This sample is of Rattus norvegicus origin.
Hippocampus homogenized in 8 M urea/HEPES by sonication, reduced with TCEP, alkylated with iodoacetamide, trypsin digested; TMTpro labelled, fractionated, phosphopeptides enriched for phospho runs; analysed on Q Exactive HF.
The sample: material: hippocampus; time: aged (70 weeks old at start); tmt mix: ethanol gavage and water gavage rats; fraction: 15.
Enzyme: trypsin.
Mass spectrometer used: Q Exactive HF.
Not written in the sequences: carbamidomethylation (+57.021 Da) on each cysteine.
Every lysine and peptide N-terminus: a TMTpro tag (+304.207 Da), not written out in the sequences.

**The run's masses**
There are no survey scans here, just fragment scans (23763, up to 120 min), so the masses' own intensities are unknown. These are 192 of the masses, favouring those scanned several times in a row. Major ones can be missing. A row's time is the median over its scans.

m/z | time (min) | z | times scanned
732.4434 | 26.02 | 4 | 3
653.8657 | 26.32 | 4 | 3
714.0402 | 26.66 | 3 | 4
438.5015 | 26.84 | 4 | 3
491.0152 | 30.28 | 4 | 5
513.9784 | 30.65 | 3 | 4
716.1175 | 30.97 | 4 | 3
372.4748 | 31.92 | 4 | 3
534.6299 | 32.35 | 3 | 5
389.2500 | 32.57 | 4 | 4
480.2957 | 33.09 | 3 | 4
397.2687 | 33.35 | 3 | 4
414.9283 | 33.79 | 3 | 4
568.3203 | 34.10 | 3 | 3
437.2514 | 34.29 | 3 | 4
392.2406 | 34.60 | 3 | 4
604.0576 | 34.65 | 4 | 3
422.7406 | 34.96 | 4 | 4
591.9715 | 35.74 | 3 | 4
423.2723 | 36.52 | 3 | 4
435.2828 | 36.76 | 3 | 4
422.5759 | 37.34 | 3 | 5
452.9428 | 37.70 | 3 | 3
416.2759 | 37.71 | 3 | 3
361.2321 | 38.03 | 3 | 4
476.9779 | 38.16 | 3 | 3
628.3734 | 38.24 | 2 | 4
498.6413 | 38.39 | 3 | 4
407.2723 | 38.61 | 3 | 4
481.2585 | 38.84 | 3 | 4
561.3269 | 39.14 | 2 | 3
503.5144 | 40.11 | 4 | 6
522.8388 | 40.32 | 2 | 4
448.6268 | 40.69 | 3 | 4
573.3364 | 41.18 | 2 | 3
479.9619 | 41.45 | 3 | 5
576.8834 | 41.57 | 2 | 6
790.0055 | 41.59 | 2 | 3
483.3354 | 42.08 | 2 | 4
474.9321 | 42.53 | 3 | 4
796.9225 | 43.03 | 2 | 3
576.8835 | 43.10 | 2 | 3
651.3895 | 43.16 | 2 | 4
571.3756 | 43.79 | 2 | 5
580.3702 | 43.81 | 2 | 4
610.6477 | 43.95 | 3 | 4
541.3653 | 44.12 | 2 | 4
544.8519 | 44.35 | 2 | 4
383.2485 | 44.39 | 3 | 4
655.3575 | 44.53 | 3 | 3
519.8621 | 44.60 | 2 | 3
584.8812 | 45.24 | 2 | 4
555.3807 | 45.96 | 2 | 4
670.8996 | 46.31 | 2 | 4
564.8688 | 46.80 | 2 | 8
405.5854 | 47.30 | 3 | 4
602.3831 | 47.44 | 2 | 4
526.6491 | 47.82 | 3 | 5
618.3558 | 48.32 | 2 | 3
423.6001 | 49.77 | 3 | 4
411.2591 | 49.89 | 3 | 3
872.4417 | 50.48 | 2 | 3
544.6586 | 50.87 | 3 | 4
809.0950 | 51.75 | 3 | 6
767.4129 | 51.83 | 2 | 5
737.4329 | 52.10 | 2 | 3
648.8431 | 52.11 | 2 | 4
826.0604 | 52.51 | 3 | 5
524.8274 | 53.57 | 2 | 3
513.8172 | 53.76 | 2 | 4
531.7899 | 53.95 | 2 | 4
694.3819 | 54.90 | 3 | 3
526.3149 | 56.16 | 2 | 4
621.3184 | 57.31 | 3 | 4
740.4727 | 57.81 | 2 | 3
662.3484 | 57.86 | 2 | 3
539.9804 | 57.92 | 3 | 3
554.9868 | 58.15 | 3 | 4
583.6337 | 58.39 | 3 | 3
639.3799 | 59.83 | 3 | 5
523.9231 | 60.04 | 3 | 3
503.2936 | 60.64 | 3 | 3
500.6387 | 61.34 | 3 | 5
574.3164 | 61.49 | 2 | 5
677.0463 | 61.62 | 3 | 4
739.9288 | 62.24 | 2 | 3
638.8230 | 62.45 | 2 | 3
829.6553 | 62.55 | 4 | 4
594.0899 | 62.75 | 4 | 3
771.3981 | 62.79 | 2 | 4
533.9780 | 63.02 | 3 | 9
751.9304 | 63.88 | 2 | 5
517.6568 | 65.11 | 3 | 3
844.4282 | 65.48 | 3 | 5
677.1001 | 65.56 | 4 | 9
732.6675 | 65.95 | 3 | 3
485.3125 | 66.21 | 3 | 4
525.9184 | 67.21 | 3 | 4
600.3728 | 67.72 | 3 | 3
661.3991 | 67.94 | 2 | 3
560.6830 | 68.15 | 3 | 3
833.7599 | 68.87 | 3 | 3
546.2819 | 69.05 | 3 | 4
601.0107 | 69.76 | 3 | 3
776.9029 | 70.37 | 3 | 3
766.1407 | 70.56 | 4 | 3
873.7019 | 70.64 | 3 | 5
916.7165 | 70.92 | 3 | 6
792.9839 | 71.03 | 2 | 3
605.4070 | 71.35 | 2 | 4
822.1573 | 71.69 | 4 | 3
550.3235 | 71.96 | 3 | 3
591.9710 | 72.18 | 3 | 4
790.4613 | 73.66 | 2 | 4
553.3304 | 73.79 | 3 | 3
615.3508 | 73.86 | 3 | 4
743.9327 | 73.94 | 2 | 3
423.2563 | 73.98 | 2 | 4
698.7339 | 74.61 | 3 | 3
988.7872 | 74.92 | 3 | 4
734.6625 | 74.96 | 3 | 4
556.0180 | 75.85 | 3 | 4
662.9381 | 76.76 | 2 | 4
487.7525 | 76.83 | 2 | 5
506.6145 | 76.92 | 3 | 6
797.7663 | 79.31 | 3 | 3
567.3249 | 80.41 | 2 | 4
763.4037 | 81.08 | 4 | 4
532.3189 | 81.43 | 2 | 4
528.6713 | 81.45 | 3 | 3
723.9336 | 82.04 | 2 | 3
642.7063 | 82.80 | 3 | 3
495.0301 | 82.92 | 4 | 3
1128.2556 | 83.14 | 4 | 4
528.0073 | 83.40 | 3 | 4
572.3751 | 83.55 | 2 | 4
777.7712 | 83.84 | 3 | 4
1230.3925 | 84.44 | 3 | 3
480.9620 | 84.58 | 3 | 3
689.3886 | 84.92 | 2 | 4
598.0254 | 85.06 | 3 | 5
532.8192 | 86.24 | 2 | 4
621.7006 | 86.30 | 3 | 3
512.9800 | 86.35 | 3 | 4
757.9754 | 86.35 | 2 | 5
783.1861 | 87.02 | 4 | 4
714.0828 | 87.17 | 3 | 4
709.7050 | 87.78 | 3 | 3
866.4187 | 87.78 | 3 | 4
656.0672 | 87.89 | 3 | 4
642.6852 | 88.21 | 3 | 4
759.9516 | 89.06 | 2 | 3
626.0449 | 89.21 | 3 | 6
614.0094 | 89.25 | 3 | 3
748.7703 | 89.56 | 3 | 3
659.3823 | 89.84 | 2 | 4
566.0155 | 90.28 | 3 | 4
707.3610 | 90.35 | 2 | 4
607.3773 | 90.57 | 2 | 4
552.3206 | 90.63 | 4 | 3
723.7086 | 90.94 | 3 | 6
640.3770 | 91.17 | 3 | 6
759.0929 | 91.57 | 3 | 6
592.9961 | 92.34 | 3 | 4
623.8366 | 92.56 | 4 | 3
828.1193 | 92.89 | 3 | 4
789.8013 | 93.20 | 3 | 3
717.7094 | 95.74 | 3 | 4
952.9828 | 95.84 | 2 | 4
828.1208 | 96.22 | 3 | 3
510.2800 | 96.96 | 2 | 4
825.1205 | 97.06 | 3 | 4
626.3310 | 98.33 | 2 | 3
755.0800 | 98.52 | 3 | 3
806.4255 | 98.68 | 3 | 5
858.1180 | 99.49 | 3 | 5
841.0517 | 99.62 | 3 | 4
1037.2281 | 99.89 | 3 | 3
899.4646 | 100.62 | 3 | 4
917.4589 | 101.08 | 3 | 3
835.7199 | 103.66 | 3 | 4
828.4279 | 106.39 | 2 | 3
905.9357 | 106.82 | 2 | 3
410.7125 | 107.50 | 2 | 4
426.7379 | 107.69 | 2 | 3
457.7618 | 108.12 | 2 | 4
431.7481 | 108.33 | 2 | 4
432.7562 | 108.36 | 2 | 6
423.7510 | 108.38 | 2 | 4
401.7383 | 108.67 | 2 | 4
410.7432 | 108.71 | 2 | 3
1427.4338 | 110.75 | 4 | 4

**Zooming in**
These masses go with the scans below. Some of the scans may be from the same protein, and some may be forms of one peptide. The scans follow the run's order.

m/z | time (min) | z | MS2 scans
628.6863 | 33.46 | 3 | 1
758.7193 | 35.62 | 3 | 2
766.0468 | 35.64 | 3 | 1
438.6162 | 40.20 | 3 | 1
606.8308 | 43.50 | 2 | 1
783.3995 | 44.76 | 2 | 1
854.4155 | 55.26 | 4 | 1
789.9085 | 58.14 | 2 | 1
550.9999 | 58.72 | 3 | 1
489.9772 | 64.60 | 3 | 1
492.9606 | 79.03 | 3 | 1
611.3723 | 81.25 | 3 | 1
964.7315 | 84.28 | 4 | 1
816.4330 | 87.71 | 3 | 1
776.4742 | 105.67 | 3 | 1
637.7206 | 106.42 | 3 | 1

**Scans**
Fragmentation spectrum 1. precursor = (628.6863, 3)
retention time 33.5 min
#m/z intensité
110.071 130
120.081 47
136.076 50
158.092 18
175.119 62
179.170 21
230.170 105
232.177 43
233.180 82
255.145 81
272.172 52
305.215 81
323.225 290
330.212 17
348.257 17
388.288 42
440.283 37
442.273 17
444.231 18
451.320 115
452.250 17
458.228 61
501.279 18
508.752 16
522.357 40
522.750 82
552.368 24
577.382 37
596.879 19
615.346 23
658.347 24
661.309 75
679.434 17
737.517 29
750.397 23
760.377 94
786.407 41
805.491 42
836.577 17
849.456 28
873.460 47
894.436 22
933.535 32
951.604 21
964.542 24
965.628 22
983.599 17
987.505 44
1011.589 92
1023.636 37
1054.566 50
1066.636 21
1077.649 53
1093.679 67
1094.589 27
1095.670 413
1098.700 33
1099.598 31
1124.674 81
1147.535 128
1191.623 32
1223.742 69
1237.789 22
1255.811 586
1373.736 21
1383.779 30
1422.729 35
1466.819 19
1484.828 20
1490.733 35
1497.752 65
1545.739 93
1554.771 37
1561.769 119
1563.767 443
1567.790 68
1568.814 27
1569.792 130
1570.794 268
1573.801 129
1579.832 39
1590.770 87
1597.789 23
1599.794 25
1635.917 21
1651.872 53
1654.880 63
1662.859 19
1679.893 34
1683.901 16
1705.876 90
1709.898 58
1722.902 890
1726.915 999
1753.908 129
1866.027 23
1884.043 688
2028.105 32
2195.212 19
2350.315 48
Peak assignments:
prec 1884.043
y9 1147.535
y6 760.377
b3 1011.589
y2-NH3 255.145
b4 1124.674
tag ion 305.215
y5 661.309
b5 1223.742
y1 175.119
y2 272.172
y7 873.460
y8 987.505
b6 1383.779
b1 737.517
b7 1484.828
b7-H2O 1466.819
y1-NH3 158.092
y4 501.279
a3 983.599
Call: KCNIVCTQPR
Certainty: 90%
From: ATP-dependent RNA helicase DHX29 (Dhx29, D3ZHW0)

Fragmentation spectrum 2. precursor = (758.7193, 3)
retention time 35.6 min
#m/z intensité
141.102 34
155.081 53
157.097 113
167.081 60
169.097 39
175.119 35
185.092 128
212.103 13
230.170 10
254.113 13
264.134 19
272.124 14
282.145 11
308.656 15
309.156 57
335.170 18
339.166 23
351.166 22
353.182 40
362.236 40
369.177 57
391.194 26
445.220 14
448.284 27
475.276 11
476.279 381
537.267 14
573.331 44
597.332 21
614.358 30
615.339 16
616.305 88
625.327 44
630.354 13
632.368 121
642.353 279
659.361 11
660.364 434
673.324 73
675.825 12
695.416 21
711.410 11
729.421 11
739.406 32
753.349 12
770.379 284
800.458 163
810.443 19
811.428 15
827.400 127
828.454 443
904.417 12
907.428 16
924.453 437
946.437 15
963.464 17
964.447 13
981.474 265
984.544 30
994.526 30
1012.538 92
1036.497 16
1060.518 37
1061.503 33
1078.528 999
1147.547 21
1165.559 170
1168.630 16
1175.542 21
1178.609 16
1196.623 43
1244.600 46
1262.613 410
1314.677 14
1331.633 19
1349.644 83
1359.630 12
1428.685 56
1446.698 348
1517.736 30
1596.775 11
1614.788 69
Peak assignments:
y12 1078.528
b6 828.454
y10 924.453
b4 660.364
y14 1262.613
b2 476.279
y16 1446.698
y8 770.379
b4-H2O 642.353
y11 981.474
y13 1165.559
a6 800.458
int PS 185.092
y9 827.400
a4 632.368
int PS-CO 157.097
b8 1012.538
y6 616.305
y15 1349.644
y7 673.324
y18 1614.788
int PS-H2O 167.081
int PGPG 309.156
int PSPS 369.177
y16-H2O 1428.685
int PG 155.081
y14-H2O 1244.600
b3 573.331
b10 1196.623
b1 362.236
int PSPA 353.182
int PA 169.097
y12-H2O 1060.518
y1 175.119
int PA-CO 141.102
y12-NH3 1061.503
b5-H2O 739.406
a8 984.544
b8-H2O 994.526
y17 1517.736
a2 448.284
y3 391.194
int PSPG 339.166
y13-H2O 1147.547
b6-H2O 810.443
y15-H2O 1331.633
int PSP-H2O 264.134
y11-H2O 963.464
y10-NH3 907.428
b10-H2O 1178.609
a10 1168.630
b6-NH3 811.428
y6++ 308.656
int PSPAPS 537.267
int SPS 272.124
int NP 212.103
int SPS-H2O 254.113
y11-NH3 964.447
y8-NH3 753.349
int PSP 282.145
y18-H2O 1596.775
Call: GNPSPAPSPSPGPGPGPGASER
Certainty: 99%
From: Solute carrier family 7 (Cationic amino acid transporter, y+ system), member 10, isoform CRA_a (Slc7a10, A6JAA4)

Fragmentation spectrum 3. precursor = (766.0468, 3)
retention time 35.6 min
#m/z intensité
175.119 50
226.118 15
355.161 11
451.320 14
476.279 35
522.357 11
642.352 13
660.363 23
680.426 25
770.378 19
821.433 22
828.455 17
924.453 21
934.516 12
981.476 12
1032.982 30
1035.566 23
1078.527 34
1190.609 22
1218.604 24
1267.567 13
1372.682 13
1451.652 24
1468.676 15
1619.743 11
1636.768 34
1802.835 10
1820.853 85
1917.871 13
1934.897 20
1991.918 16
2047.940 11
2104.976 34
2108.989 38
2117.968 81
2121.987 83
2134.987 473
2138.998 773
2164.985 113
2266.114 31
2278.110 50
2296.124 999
Peak assignments: no assignments
Call: unidentified

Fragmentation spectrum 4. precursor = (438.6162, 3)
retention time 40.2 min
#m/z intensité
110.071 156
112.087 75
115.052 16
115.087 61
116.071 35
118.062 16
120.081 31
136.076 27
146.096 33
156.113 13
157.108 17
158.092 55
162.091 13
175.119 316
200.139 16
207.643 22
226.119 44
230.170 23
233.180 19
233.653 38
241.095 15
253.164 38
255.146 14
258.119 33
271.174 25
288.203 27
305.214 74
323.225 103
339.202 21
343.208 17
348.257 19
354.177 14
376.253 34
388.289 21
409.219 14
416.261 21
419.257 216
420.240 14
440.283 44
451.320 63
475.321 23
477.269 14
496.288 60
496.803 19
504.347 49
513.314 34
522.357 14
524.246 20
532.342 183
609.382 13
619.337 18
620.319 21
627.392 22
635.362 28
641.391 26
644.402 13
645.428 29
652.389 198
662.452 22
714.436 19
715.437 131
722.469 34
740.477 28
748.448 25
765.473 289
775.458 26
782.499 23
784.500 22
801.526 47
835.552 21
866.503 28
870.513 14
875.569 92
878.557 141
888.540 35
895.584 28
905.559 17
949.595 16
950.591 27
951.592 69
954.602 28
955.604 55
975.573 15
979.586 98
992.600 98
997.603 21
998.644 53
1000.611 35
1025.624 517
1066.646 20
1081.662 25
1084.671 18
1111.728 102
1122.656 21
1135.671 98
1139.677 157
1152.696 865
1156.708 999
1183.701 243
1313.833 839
Peak assignments:
prec 1313.833
y1 175.119
y6-NH3 765.473
b1 419.257
y5-NH3 652.389
b2 532.342
y7-NH3 878.557
imm R-NH3 112.087
tag ion 305.214
y4-NH3 496.288
y1-NH3 158.092
a2 504.347
b4 801.526
y4 513.314
b3 645.428
y7 895.584
y2 288.203
y2-NH3 271.174
y6 782.499
b4-NH3 784.500
y3 416.261
int PQL 339.202
y1-H2O 157.108
Call: NILRPQLR
Certainty: 99%
From: Exosome complex component 10 (Exosc10, D4A1X2)

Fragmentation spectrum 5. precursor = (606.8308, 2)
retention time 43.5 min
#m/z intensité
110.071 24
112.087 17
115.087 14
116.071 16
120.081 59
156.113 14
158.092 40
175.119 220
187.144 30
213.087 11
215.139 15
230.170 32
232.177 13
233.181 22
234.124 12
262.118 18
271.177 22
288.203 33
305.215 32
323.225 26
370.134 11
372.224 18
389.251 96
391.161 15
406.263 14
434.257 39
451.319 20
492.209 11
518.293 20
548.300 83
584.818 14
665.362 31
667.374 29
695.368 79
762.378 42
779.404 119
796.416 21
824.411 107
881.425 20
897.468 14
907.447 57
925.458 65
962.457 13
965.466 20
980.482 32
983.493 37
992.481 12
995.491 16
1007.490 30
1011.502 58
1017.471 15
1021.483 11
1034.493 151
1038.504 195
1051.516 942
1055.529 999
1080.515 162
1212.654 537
Peak assignments:
prec 1212.654
y1 175.119
y6 779.404
b4 824.411
y3 389.251
b2 548.300
b3 695.368
b5 925.458
imm F 120.081
b5-H2O 907.447
y6-NH3 762.378
y1-NH3 158.092
b1 434.257
y2 288.203
tag ion 305.215
y5 665.362
a3 667.374
y2-NH3 271.177
a4 796.416
y4 518.293
y3-NH3 372.224
imm R-NH3 112.087
int NFE 391.161
a1 406.263
a5 897.468
int NFET 492.209
Call: ENFETLR
Certainty: 99%
From: Polysaccharide biosynthesis domain containing 1 (Pbdc1, G3V6C3)

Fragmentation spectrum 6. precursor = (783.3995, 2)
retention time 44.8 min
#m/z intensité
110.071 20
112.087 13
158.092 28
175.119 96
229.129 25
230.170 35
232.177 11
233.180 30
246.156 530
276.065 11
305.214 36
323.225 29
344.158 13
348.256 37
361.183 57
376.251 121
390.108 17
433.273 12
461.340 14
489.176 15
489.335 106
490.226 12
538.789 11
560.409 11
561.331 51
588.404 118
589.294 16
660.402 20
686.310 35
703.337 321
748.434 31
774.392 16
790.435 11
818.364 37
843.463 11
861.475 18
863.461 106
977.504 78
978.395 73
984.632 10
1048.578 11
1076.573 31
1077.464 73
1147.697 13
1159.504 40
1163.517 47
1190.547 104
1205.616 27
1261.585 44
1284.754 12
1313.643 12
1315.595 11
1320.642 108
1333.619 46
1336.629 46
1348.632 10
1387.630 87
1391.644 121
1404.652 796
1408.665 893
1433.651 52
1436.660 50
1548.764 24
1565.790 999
Peak assignments:
prec 1565.790
y2 246.156
y6 703.337
b1 376.251
b3 588.404
b9 1320.642
b5 863.461
b2 489.335
y10 1190.547
y1 175.119
b6 977.504
y9 1077.464
y8 978.395
y3 361.183
y7 818.364
a1 348.256
tag ion 305.214
y6-NH3 686.310
b4 748.434
b7 1076.573
y1-NH3 158.092
b8 1205.616
y2-NH3 229.129
int CDN 390.108
prec-H2O++ 774.392
y5 589.294
int VCDN 489.176
a2 461.340
y3-NH3 344.158
imm R-NH3 112.087
y4 490.226
a7 1048.578
a3 560.409
Call: ALVCDNVEDAR
Certainty: 99%
From: Structural maintenance of chromosomes protein 1A (Smc1a, Q9Z1M9)

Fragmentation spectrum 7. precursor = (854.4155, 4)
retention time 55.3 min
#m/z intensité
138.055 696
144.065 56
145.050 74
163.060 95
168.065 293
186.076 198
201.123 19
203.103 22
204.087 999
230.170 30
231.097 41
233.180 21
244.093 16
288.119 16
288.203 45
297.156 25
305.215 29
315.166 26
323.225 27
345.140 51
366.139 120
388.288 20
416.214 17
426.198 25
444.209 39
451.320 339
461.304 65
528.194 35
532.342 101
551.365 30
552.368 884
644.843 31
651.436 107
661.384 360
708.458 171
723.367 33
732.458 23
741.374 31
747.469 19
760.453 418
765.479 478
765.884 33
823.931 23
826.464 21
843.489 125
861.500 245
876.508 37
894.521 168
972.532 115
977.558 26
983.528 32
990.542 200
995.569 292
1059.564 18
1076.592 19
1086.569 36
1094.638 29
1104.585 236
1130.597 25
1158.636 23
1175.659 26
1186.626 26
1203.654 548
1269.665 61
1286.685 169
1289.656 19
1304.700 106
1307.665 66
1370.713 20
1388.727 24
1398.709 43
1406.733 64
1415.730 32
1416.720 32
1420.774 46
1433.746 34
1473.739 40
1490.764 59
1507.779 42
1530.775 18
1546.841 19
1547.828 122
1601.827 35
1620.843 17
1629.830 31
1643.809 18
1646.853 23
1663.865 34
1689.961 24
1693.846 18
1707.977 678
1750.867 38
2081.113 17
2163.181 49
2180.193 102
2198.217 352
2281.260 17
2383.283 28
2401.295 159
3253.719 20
Peak assignments:
HexNAc oxonium 204.087
y2 552.368
HexNAc fragment oxonium 138.055
b9 1203.654
y5 765.479
b5 760.453
b4 661.384
Y0 2198.217
y1 451.320
HexNAc-2H2O oxonium 168.065
y7 995.569
b6 861.500
b8 1104.585
b7 990.542
HexNAc-H2O oxonium 186.076
y4 708.458
b10-H2O 1286.685
y6 894.521
Y1 2401.295
b6-H2O 843.489
HexHexNAc oxonium 366.139
b7-H2O 972.532
y3 651.436
b10 1304.700
b3 532.342
b2 461.304
b12 1490.764
HexNAc fragment oxonium 144.065
int TEN 345.140
int TE 231.097
b12-NH3 1473.739
int VTEN 444.209
y6-H2O 876.508
b8-H2O 1086.569
Hex2HexNAc oxonium 528.194
b11 1433.746
b11-NH3 1416.720
b11-H2O 1415.730
b14-NH3 1629.830
tag ion 305.215
y8 1094.638
a9 1175.659
y7-H2O 977.558
int NVT 315.166
b9-NH3 1186.626
int NVT-H2O 297.156
b14 1646.853
a5 732.458
int TE-CO 203.103
y5-H2O 747.469
int VT 201.123
a8 1076.592
int EN 244.093
int TEG 288.119
Call: GVAEVTEN(HexNAc2Hex5)VTEGGVTK
Certainty: 90%
From: P2X purinoceptor 7 (P2rx7, Q64663)

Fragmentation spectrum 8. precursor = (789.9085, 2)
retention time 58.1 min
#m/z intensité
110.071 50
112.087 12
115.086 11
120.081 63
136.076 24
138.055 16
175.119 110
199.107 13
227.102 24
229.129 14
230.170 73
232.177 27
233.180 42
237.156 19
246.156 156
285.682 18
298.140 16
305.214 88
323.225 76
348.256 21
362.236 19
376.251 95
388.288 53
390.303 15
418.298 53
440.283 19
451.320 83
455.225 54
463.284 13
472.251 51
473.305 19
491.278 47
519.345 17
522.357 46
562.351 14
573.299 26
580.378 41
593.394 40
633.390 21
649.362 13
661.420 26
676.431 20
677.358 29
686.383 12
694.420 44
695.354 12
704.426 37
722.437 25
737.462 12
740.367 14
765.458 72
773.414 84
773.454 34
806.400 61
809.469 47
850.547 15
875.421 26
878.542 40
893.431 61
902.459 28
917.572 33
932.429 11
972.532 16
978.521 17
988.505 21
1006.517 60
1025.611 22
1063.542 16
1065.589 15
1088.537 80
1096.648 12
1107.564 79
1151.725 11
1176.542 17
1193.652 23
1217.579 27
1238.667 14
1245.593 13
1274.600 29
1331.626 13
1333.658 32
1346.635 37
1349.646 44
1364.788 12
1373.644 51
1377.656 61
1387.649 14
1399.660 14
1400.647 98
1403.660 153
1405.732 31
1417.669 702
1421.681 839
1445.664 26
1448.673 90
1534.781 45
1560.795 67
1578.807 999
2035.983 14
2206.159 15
Peak assignments:
prec 1578.807
y2 246.156
y1 175.119
tag ion 305.214
y7 773.414
y9 1088.537
b7 1107.564
b5 893.431
b4 806.400
b6 1006.517
y4-NH3 455.225
y4 472.251
b2 491.278
b9 1333.658
b3 677.358
y8 902.459
y10 1217.579
b5-H2O 875.421
y5 573.299
b6-H2O 988.505
b1 362.236
a6 978.521
y2-NH3 229.129
a2 463.284
a3 649.362
y6 686.383
imm R-NH3 112.087
Call: GEWESLTPEAR
Certainty: 99%
From: Ubiquitin conjugation factor E4 A (Ube4a, Q6P7A2)

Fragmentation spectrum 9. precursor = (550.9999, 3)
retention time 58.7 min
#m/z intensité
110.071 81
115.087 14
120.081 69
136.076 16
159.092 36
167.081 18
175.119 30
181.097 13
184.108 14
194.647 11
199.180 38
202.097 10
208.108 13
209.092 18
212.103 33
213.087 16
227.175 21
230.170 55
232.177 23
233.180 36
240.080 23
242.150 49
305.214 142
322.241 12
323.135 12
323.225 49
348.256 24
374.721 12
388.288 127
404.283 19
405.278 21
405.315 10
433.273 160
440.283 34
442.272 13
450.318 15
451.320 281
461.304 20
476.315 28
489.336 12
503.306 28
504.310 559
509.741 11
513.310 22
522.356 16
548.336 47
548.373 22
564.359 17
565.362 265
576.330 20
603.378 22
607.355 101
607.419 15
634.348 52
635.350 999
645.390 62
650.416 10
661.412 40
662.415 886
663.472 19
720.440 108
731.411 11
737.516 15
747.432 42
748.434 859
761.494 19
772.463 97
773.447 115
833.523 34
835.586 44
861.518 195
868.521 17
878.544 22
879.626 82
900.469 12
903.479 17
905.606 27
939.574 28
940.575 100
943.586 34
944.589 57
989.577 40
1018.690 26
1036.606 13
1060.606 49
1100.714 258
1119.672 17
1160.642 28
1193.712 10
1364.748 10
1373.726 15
Peak assignments:
b3 635.350
y3 662.415
b4 748.434
b2 504.310
y1 451.320
y2 565.362
b5 861.518
b1 433.273
tag ion 305.214
y4-NH3 773.447
a4 720.440
a3 607.355
y4-H2O 772.463
y3-NH3 645.390
int LQ 242.150
y2-NH3 548.336
b6 989.577
int LL-CO 199.180
a5 833.523
int PN 212.103
a2 476.315
a1 405.278
int LL 227.175
int PN-CO 184.108
b4-NH3 731.411
Call: QAMLLQPNK
Certainty: 99%
From: V-type proton ATPase subunit C 1 (Atp6v1c1, Q5FVI6)

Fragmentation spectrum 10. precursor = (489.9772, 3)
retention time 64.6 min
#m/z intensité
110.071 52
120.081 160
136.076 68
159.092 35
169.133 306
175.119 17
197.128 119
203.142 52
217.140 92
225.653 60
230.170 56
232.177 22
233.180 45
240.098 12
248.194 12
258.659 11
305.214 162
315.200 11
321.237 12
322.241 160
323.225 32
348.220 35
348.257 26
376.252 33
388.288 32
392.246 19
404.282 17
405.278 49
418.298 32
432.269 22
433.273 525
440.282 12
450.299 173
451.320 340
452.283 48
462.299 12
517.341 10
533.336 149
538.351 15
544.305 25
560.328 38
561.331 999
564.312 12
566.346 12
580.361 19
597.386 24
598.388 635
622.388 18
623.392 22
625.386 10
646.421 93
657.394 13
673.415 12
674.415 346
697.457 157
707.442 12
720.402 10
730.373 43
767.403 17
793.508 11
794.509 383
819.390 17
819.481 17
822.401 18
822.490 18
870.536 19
Peak assignments:
b2 561.331
y2 598.388
b1 433.273
y4 794.509
b3 674.415
y1 451.320
int PV-CO 169.133
tag ion 305.214
imm F 120.081
y3 697.457
a2 533.336
int PV 197.128
a3 646.421
a1 405.278
b2-NH3 544.305
b5 870.536
b3-NH3 657.394
Call: QQLPVFK
Certainty: 99%
From: ATP-dependent RNA helicase DHX29 (Dhx29, D3ZHW0)

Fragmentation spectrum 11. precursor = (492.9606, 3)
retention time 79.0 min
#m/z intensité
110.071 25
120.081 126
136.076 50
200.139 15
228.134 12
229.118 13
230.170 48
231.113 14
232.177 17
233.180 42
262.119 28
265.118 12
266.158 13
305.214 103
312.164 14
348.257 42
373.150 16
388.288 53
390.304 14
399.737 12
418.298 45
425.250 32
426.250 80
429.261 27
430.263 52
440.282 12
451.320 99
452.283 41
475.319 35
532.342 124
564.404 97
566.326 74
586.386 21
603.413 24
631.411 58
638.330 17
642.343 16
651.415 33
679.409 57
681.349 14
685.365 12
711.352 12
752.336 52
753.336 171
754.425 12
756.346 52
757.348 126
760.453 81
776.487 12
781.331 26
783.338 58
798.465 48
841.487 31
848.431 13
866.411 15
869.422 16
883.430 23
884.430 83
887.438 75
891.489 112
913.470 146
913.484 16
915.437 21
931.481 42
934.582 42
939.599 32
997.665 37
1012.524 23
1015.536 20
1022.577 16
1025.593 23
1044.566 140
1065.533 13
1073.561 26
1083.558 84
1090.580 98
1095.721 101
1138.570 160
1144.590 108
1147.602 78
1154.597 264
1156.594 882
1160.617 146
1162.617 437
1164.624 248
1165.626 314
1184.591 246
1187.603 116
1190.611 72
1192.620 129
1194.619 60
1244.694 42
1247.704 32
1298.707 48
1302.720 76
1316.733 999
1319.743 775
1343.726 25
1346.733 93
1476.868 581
Peak assignments:
prec 1476.868
b5 913.470
imm F 120.081
tag ion 305.214
y1 451.320
y2 564.404
b2 566.326
b3 679.409
y4 798.465
b1 452.283
a3 651.415
y6 1025.593
y4++ 399.737
Call: FNIPDLK + a sodium ion in place of a proton (+21.982 Da) (site open)
Certainty: 40%
From: V-type proton ATPase subunit C 1 (Atp6v1c1, Q5FVI6), if the peptide is right

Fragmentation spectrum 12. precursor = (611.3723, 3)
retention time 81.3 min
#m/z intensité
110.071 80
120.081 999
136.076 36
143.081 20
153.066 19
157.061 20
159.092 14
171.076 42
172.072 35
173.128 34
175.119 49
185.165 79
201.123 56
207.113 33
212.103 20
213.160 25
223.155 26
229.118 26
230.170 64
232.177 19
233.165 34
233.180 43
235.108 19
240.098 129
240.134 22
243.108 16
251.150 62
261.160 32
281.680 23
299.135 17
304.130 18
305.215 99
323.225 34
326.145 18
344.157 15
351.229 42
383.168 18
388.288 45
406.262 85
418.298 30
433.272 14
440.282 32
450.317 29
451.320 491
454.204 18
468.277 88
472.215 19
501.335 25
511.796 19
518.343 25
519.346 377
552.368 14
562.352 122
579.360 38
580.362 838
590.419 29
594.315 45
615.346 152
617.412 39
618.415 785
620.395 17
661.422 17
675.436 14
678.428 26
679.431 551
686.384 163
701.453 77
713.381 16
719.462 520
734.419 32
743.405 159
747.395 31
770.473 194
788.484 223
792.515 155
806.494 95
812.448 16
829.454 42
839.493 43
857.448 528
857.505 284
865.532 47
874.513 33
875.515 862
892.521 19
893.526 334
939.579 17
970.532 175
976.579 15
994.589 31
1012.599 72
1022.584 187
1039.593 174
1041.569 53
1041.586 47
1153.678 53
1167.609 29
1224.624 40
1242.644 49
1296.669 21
Peak assignments:
imm F 120.081
b6-H2O 875.515
y2 580.362
b3 618.415
y3 679.431
b4 719.462
y1 451.320
b2 519.346
b6 893.526
b5-H2O 788.484
b7-H2O 1022.584
y4 792.515
y2-H2O 562.352
tag ion 305.215
b5 806.494
b1 406.262
int LV-CO 185.165
b4-H2O 701.453
int VT 201.123
b8 1153.678
a6 865.532
int VT-CO 173.128
int FL-CO 233.165
int SF-CO 207.113
int FL 261.160
a3 590.419
int VE 229.118
int LV 213.160
b2-H2O 501.335
y2-H2O++ 281.680
int SF 235.108
y5 939.579
y3-H2O 661.422
Call: TLVTSSFLVEK
Certainty: 99%
From: Signal transducer and activator of transcription (Stat6, A0ABK0M257)

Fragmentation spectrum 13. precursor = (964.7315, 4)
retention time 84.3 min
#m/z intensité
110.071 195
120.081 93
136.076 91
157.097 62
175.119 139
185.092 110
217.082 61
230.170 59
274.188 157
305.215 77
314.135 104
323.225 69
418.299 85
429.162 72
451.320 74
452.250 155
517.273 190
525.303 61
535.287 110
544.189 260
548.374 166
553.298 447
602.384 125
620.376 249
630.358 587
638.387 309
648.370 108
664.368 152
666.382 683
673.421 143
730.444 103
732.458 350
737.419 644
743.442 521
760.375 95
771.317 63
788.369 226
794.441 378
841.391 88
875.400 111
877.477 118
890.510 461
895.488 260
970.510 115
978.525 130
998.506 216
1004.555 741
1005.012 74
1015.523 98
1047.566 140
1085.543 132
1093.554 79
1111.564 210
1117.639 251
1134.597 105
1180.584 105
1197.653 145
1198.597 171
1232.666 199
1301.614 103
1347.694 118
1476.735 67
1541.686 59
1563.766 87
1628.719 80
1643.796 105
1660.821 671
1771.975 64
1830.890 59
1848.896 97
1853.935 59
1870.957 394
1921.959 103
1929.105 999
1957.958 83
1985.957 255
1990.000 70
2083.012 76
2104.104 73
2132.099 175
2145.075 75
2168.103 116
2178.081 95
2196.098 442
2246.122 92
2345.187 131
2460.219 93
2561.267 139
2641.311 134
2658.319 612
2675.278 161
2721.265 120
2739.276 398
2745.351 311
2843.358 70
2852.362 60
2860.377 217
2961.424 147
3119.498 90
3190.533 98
Peak assignments:
y8 1004.555
b3 666.382
y14 1660.821
b4 737.419
y23 2658.319
y5 630.358
y6 743.442
y7 890.510
b2 553.298
b18 2196.098
b23 2739.276
y16 1870.957
b5 794.441
y24 2745.351
a3 638.387
b6 895.488
int PSEDD 544.189
b16 1985.957
y9 1117.639
y25 2860.377
b8 1111.564
y10 1232.666
imm H 110.071
y4 517.273
b18-CH4SO 2132.099
b9 1198.597
b23-CH4SO 2675.278
y2 274.188
b1 452.250
y26 2961.424
b4-CH4SO 673.421
b8-CH4SO 1047.566
y1 175.119
y22 2561.267
y23-NH3 2641.311
y20 2345.187
b7-H2O 978.525
b3-CH4SO 602.384
b23-H2O 2721.265
y11 1347.694
b6-H2O 877.477
a18 2168.103
int SP 185.092
b2-H2O 535.287
b3-H2O 648.370
b9-CH4SO 1134.597
b9-H2O 1180.584
y14-NH3 1643.796
int PTD 314.135
b5-CH4SO 730.444
b16-CH4SO 1921.959
y29 3190.533
b15 1848.896
b18-H2O 2178.081
y21 2460.219
imm F 120.081
y19 2246.122
y28 3119.498
y13 1563.766
a16 1957.958
b8-H2O 1093.554
tag ion 305.215
b17 2083.012
y18 2145.075
int PSED 429.162
y25-NH3 2843.358
y17-H2O 1990.000
y12 1476.735
int SP-CO 157.097
int TD 217.082
a2 525.303
b24 2852.362
y16-NH3 1853.935
b15-H2O 1830.890
Call: M(ox)TIAGTTDSPTDVTHHPIPSEDDINFILNEVR
Certainty: 99%
From: Glycerol-3-phosphate dehydrogenase, mitochondrial (Gpd2, P35571)

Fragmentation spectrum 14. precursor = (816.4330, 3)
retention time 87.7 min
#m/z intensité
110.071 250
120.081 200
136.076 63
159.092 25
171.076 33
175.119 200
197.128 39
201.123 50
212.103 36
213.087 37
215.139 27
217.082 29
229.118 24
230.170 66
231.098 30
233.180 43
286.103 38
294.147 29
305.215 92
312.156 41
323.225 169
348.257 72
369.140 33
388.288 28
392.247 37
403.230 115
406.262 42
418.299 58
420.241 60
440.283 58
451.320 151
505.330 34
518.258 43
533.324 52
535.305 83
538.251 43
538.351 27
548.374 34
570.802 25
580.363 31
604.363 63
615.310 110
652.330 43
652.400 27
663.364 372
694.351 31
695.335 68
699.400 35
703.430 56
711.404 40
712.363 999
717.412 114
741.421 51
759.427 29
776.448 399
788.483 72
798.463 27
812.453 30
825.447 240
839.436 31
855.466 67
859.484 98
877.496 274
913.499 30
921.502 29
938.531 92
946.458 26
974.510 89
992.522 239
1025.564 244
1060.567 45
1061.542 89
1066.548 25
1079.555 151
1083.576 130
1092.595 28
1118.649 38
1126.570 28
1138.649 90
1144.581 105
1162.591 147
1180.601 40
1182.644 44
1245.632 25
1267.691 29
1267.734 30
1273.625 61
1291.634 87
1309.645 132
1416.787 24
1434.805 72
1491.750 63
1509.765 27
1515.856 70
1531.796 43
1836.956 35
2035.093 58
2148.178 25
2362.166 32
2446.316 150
Peak assignments:
y6 712.363
b4 776.448
b3 663.364
b5 877.496
y9 1025.564
y7 825.447
b6 992.522
y1 175.119
b7 1079.555
b8-H2O 1162.591
b9 1309.645
y3 403.230
y5 615.310
b5-H2O 859.484
tag ion 305.215
y8 938.531
y10 1138.649
b6-H2O 974.510
b7-H2O 1061.542
b9-H2O 1291.634
b2 535.305
y6-NH3 695.335
b11-H2O 1491.750
int IS 201.123
y4 518.258
int PPDID 538.251
b1 406.262
b8 1180.601
int LT-H2O 197.128
int PD 213.087
y6-H2O 694.351
int TE 231.098
y8-NH3 921.502
int TD 217.082
y11 1267.691
b4-NH3 759.427
int LT 215.139
b11 1509.765
int DI 229.118
Call: TEQLTDSTEISLLPPDIDR
Certainty: 99%
From: Glycerol-3-phosphate dehydrogenase, mitochondrial (Gpd2, P35571)

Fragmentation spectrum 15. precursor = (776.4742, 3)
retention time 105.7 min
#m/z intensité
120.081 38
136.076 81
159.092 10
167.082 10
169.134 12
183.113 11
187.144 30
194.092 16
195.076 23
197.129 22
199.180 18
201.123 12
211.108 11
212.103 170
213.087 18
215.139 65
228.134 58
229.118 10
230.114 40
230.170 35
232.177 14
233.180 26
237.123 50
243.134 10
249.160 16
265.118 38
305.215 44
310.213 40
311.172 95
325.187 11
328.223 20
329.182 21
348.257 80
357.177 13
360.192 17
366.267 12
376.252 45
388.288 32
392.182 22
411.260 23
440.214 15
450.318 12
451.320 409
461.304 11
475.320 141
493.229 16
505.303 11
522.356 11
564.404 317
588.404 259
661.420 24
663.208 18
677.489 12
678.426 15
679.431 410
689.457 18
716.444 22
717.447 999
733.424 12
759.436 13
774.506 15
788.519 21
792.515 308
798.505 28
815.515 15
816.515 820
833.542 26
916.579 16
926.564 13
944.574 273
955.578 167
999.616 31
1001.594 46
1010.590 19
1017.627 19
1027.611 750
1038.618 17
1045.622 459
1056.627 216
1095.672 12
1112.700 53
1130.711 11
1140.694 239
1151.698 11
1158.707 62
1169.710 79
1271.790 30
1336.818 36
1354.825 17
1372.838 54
Peak assignments:
b4 717.447
b5 816.515
b7-H2O 1027.611
b7 1045.622
y3 679.431
y1 451.320
y2 564.404
y4 792.515
b6 944.574
b3 588.404
b8-H2O 1140.694
y6 1056.627
int QT-H2O 212.103
y5 955.578
b2 475.320
int VQT-H2O 311.172
imm Y 136.076
a1 348.257
y7 1169.710
int TL 215.139
b8 1158.707
int VQ 228.134
b10 1372.838
int TY-CO 237.123
b1 376.252
tag ion 305.215
int TLI-H2O 310.213
int QT 230.114
int TY 265.118
b9 1271.790
int TL-CO 187.144
b5-H2O 798.505
y3-H2O 661.420
int TL-H2O 197.129
int YLD 392.182
a5 788.519
int VQT 329.182
int TLI 328.223
a7 1017.627
a4 689.457
y6-H2O 1038.618
b10-H2O 1354.825
a6 916.579
int TYLD 493.229
y4-H2O 774.506
int EVQ 357.177
b6-H2O 926.564
int EV-CO 201.123
int EV-H2O 211.108
y7-H2O 1151.698
a8 1130.711
int IE 243.134
int EV 229.118
Call: AVIEVQTLITYLDLK
Certainty: 99%
From: BAG family molecular chaperone regulator 5 (Bag5, Q5QJC9)

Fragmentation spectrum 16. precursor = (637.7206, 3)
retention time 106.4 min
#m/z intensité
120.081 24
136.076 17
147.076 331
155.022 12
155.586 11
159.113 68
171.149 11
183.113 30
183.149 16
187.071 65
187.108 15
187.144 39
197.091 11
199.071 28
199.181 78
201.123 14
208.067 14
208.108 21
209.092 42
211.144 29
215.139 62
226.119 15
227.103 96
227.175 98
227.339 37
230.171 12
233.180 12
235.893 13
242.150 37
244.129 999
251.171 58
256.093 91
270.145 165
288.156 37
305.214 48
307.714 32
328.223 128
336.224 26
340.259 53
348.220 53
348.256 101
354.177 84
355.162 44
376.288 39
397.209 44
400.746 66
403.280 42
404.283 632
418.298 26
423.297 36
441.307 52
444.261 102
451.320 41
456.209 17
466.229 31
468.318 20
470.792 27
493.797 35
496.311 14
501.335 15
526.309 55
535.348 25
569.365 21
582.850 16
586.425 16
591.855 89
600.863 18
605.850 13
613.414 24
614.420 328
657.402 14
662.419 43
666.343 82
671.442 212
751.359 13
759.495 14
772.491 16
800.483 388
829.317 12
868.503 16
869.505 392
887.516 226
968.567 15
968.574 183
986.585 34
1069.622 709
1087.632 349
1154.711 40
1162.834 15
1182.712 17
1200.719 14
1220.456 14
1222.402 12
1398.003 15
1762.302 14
Peak assignments:
y2 244.129
b8-H2O 1069.622
b1 404.283
b6-H2O 869.505
b5 800.483
b8 1087.632
y1 147.076
b3 614.420
b6 887.516
b4 671.442
b7-H2O 968.574
int SVT-H2O 270.145
int TLL 328.223
int LL 227.175
y2-NH3 227.103
y3-H2O 354.177
int LL-CO 199.181
int SV-CO 159.113
int GE 187.071
int TL 215.139
int LLL 340.259
int TLLL 441.307
tag ion 305.214
y3-NH3 355.162
int PLGE 397.209
int TL-CO 187.144
a1 376.288
int SVT 288.156
int IQ 242.150
b7 986.585
int VT-H2O 183.113
int PL 211.144
int LLIQ 468.318
b9-H2O 1182.712
a5 772.491
a3 586.425
int PL-CO 183.149
y2-H2O 226.119
b2 501.335
int SV 187.108
b9 1200.719
int VT 201.123
Call: VPLGESVTLLLIQPQ
Certainty: 99%
From: Angiotensinogen (Agt, P01015)

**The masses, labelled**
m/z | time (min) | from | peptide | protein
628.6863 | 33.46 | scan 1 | KCNIVCTQPR | Dhx29
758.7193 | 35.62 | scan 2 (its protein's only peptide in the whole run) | GNPSPAPSPSPGPGPGPGASER | Slc7a10 (rests on one peptide)
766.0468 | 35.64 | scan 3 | not assigned | -
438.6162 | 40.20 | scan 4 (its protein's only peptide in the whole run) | NILRPQLR | Exosc10 (rests on one peptide)
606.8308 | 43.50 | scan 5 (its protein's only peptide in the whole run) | ENFETLR | Pbdc1 (rests on one peptide)
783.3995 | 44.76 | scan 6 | ALVCDNVEDAR | Smc1a
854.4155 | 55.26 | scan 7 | GVAEVTEN(HexNAc2Hex5)VTEGGVTK | P2rx7
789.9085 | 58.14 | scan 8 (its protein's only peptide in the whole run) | GEWESLTPEAR | Ube4a (rests on one peptide)
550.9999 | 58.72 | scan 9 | QAMLLQPNK | Atp6v1c1
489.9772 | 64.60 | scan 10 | QQLPVFK | Dhx29
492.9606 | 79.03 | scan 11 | FNIPDLK with a sodium ion in place of a proton (+21.982 Da) (unlocalised) (only a guess) | Atp6v1c1, if the peptide is right
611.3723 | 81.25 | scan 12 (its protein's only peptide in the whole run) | TLVTSSFLVEK | Stat6 (rests on one peptide)
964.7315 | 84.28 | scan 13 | M(ox)TIAGTTDSPTDVTHHPIPSEDDINFILNEVR | Gpd2
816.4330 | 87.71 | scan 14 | TEQLTDSTEISLLPPDIDR | Gpd2
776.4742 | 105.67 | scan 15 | AVIEVQTLITYLDLK | Bag5
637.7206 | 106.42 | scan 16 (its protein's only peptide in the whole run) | VPLGESVTLLLIQPQ | Agt (rests on one peptide)

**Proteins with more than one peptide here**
- Scans 1 and 10: 2 peptides of ATP-dependent RNA helicase DHX29 (Dhx29, D3ZHW0). These scans cover residues 570-576 and 622-631 of its 1366 residues.
- Scans 13 and 14: 2 peptides of Glycerol-3-phosphate dehydrogenase, mitochondrial (Gpd2, P35571). These scans cover residues 349-380 and 609-627 of its 727 residues.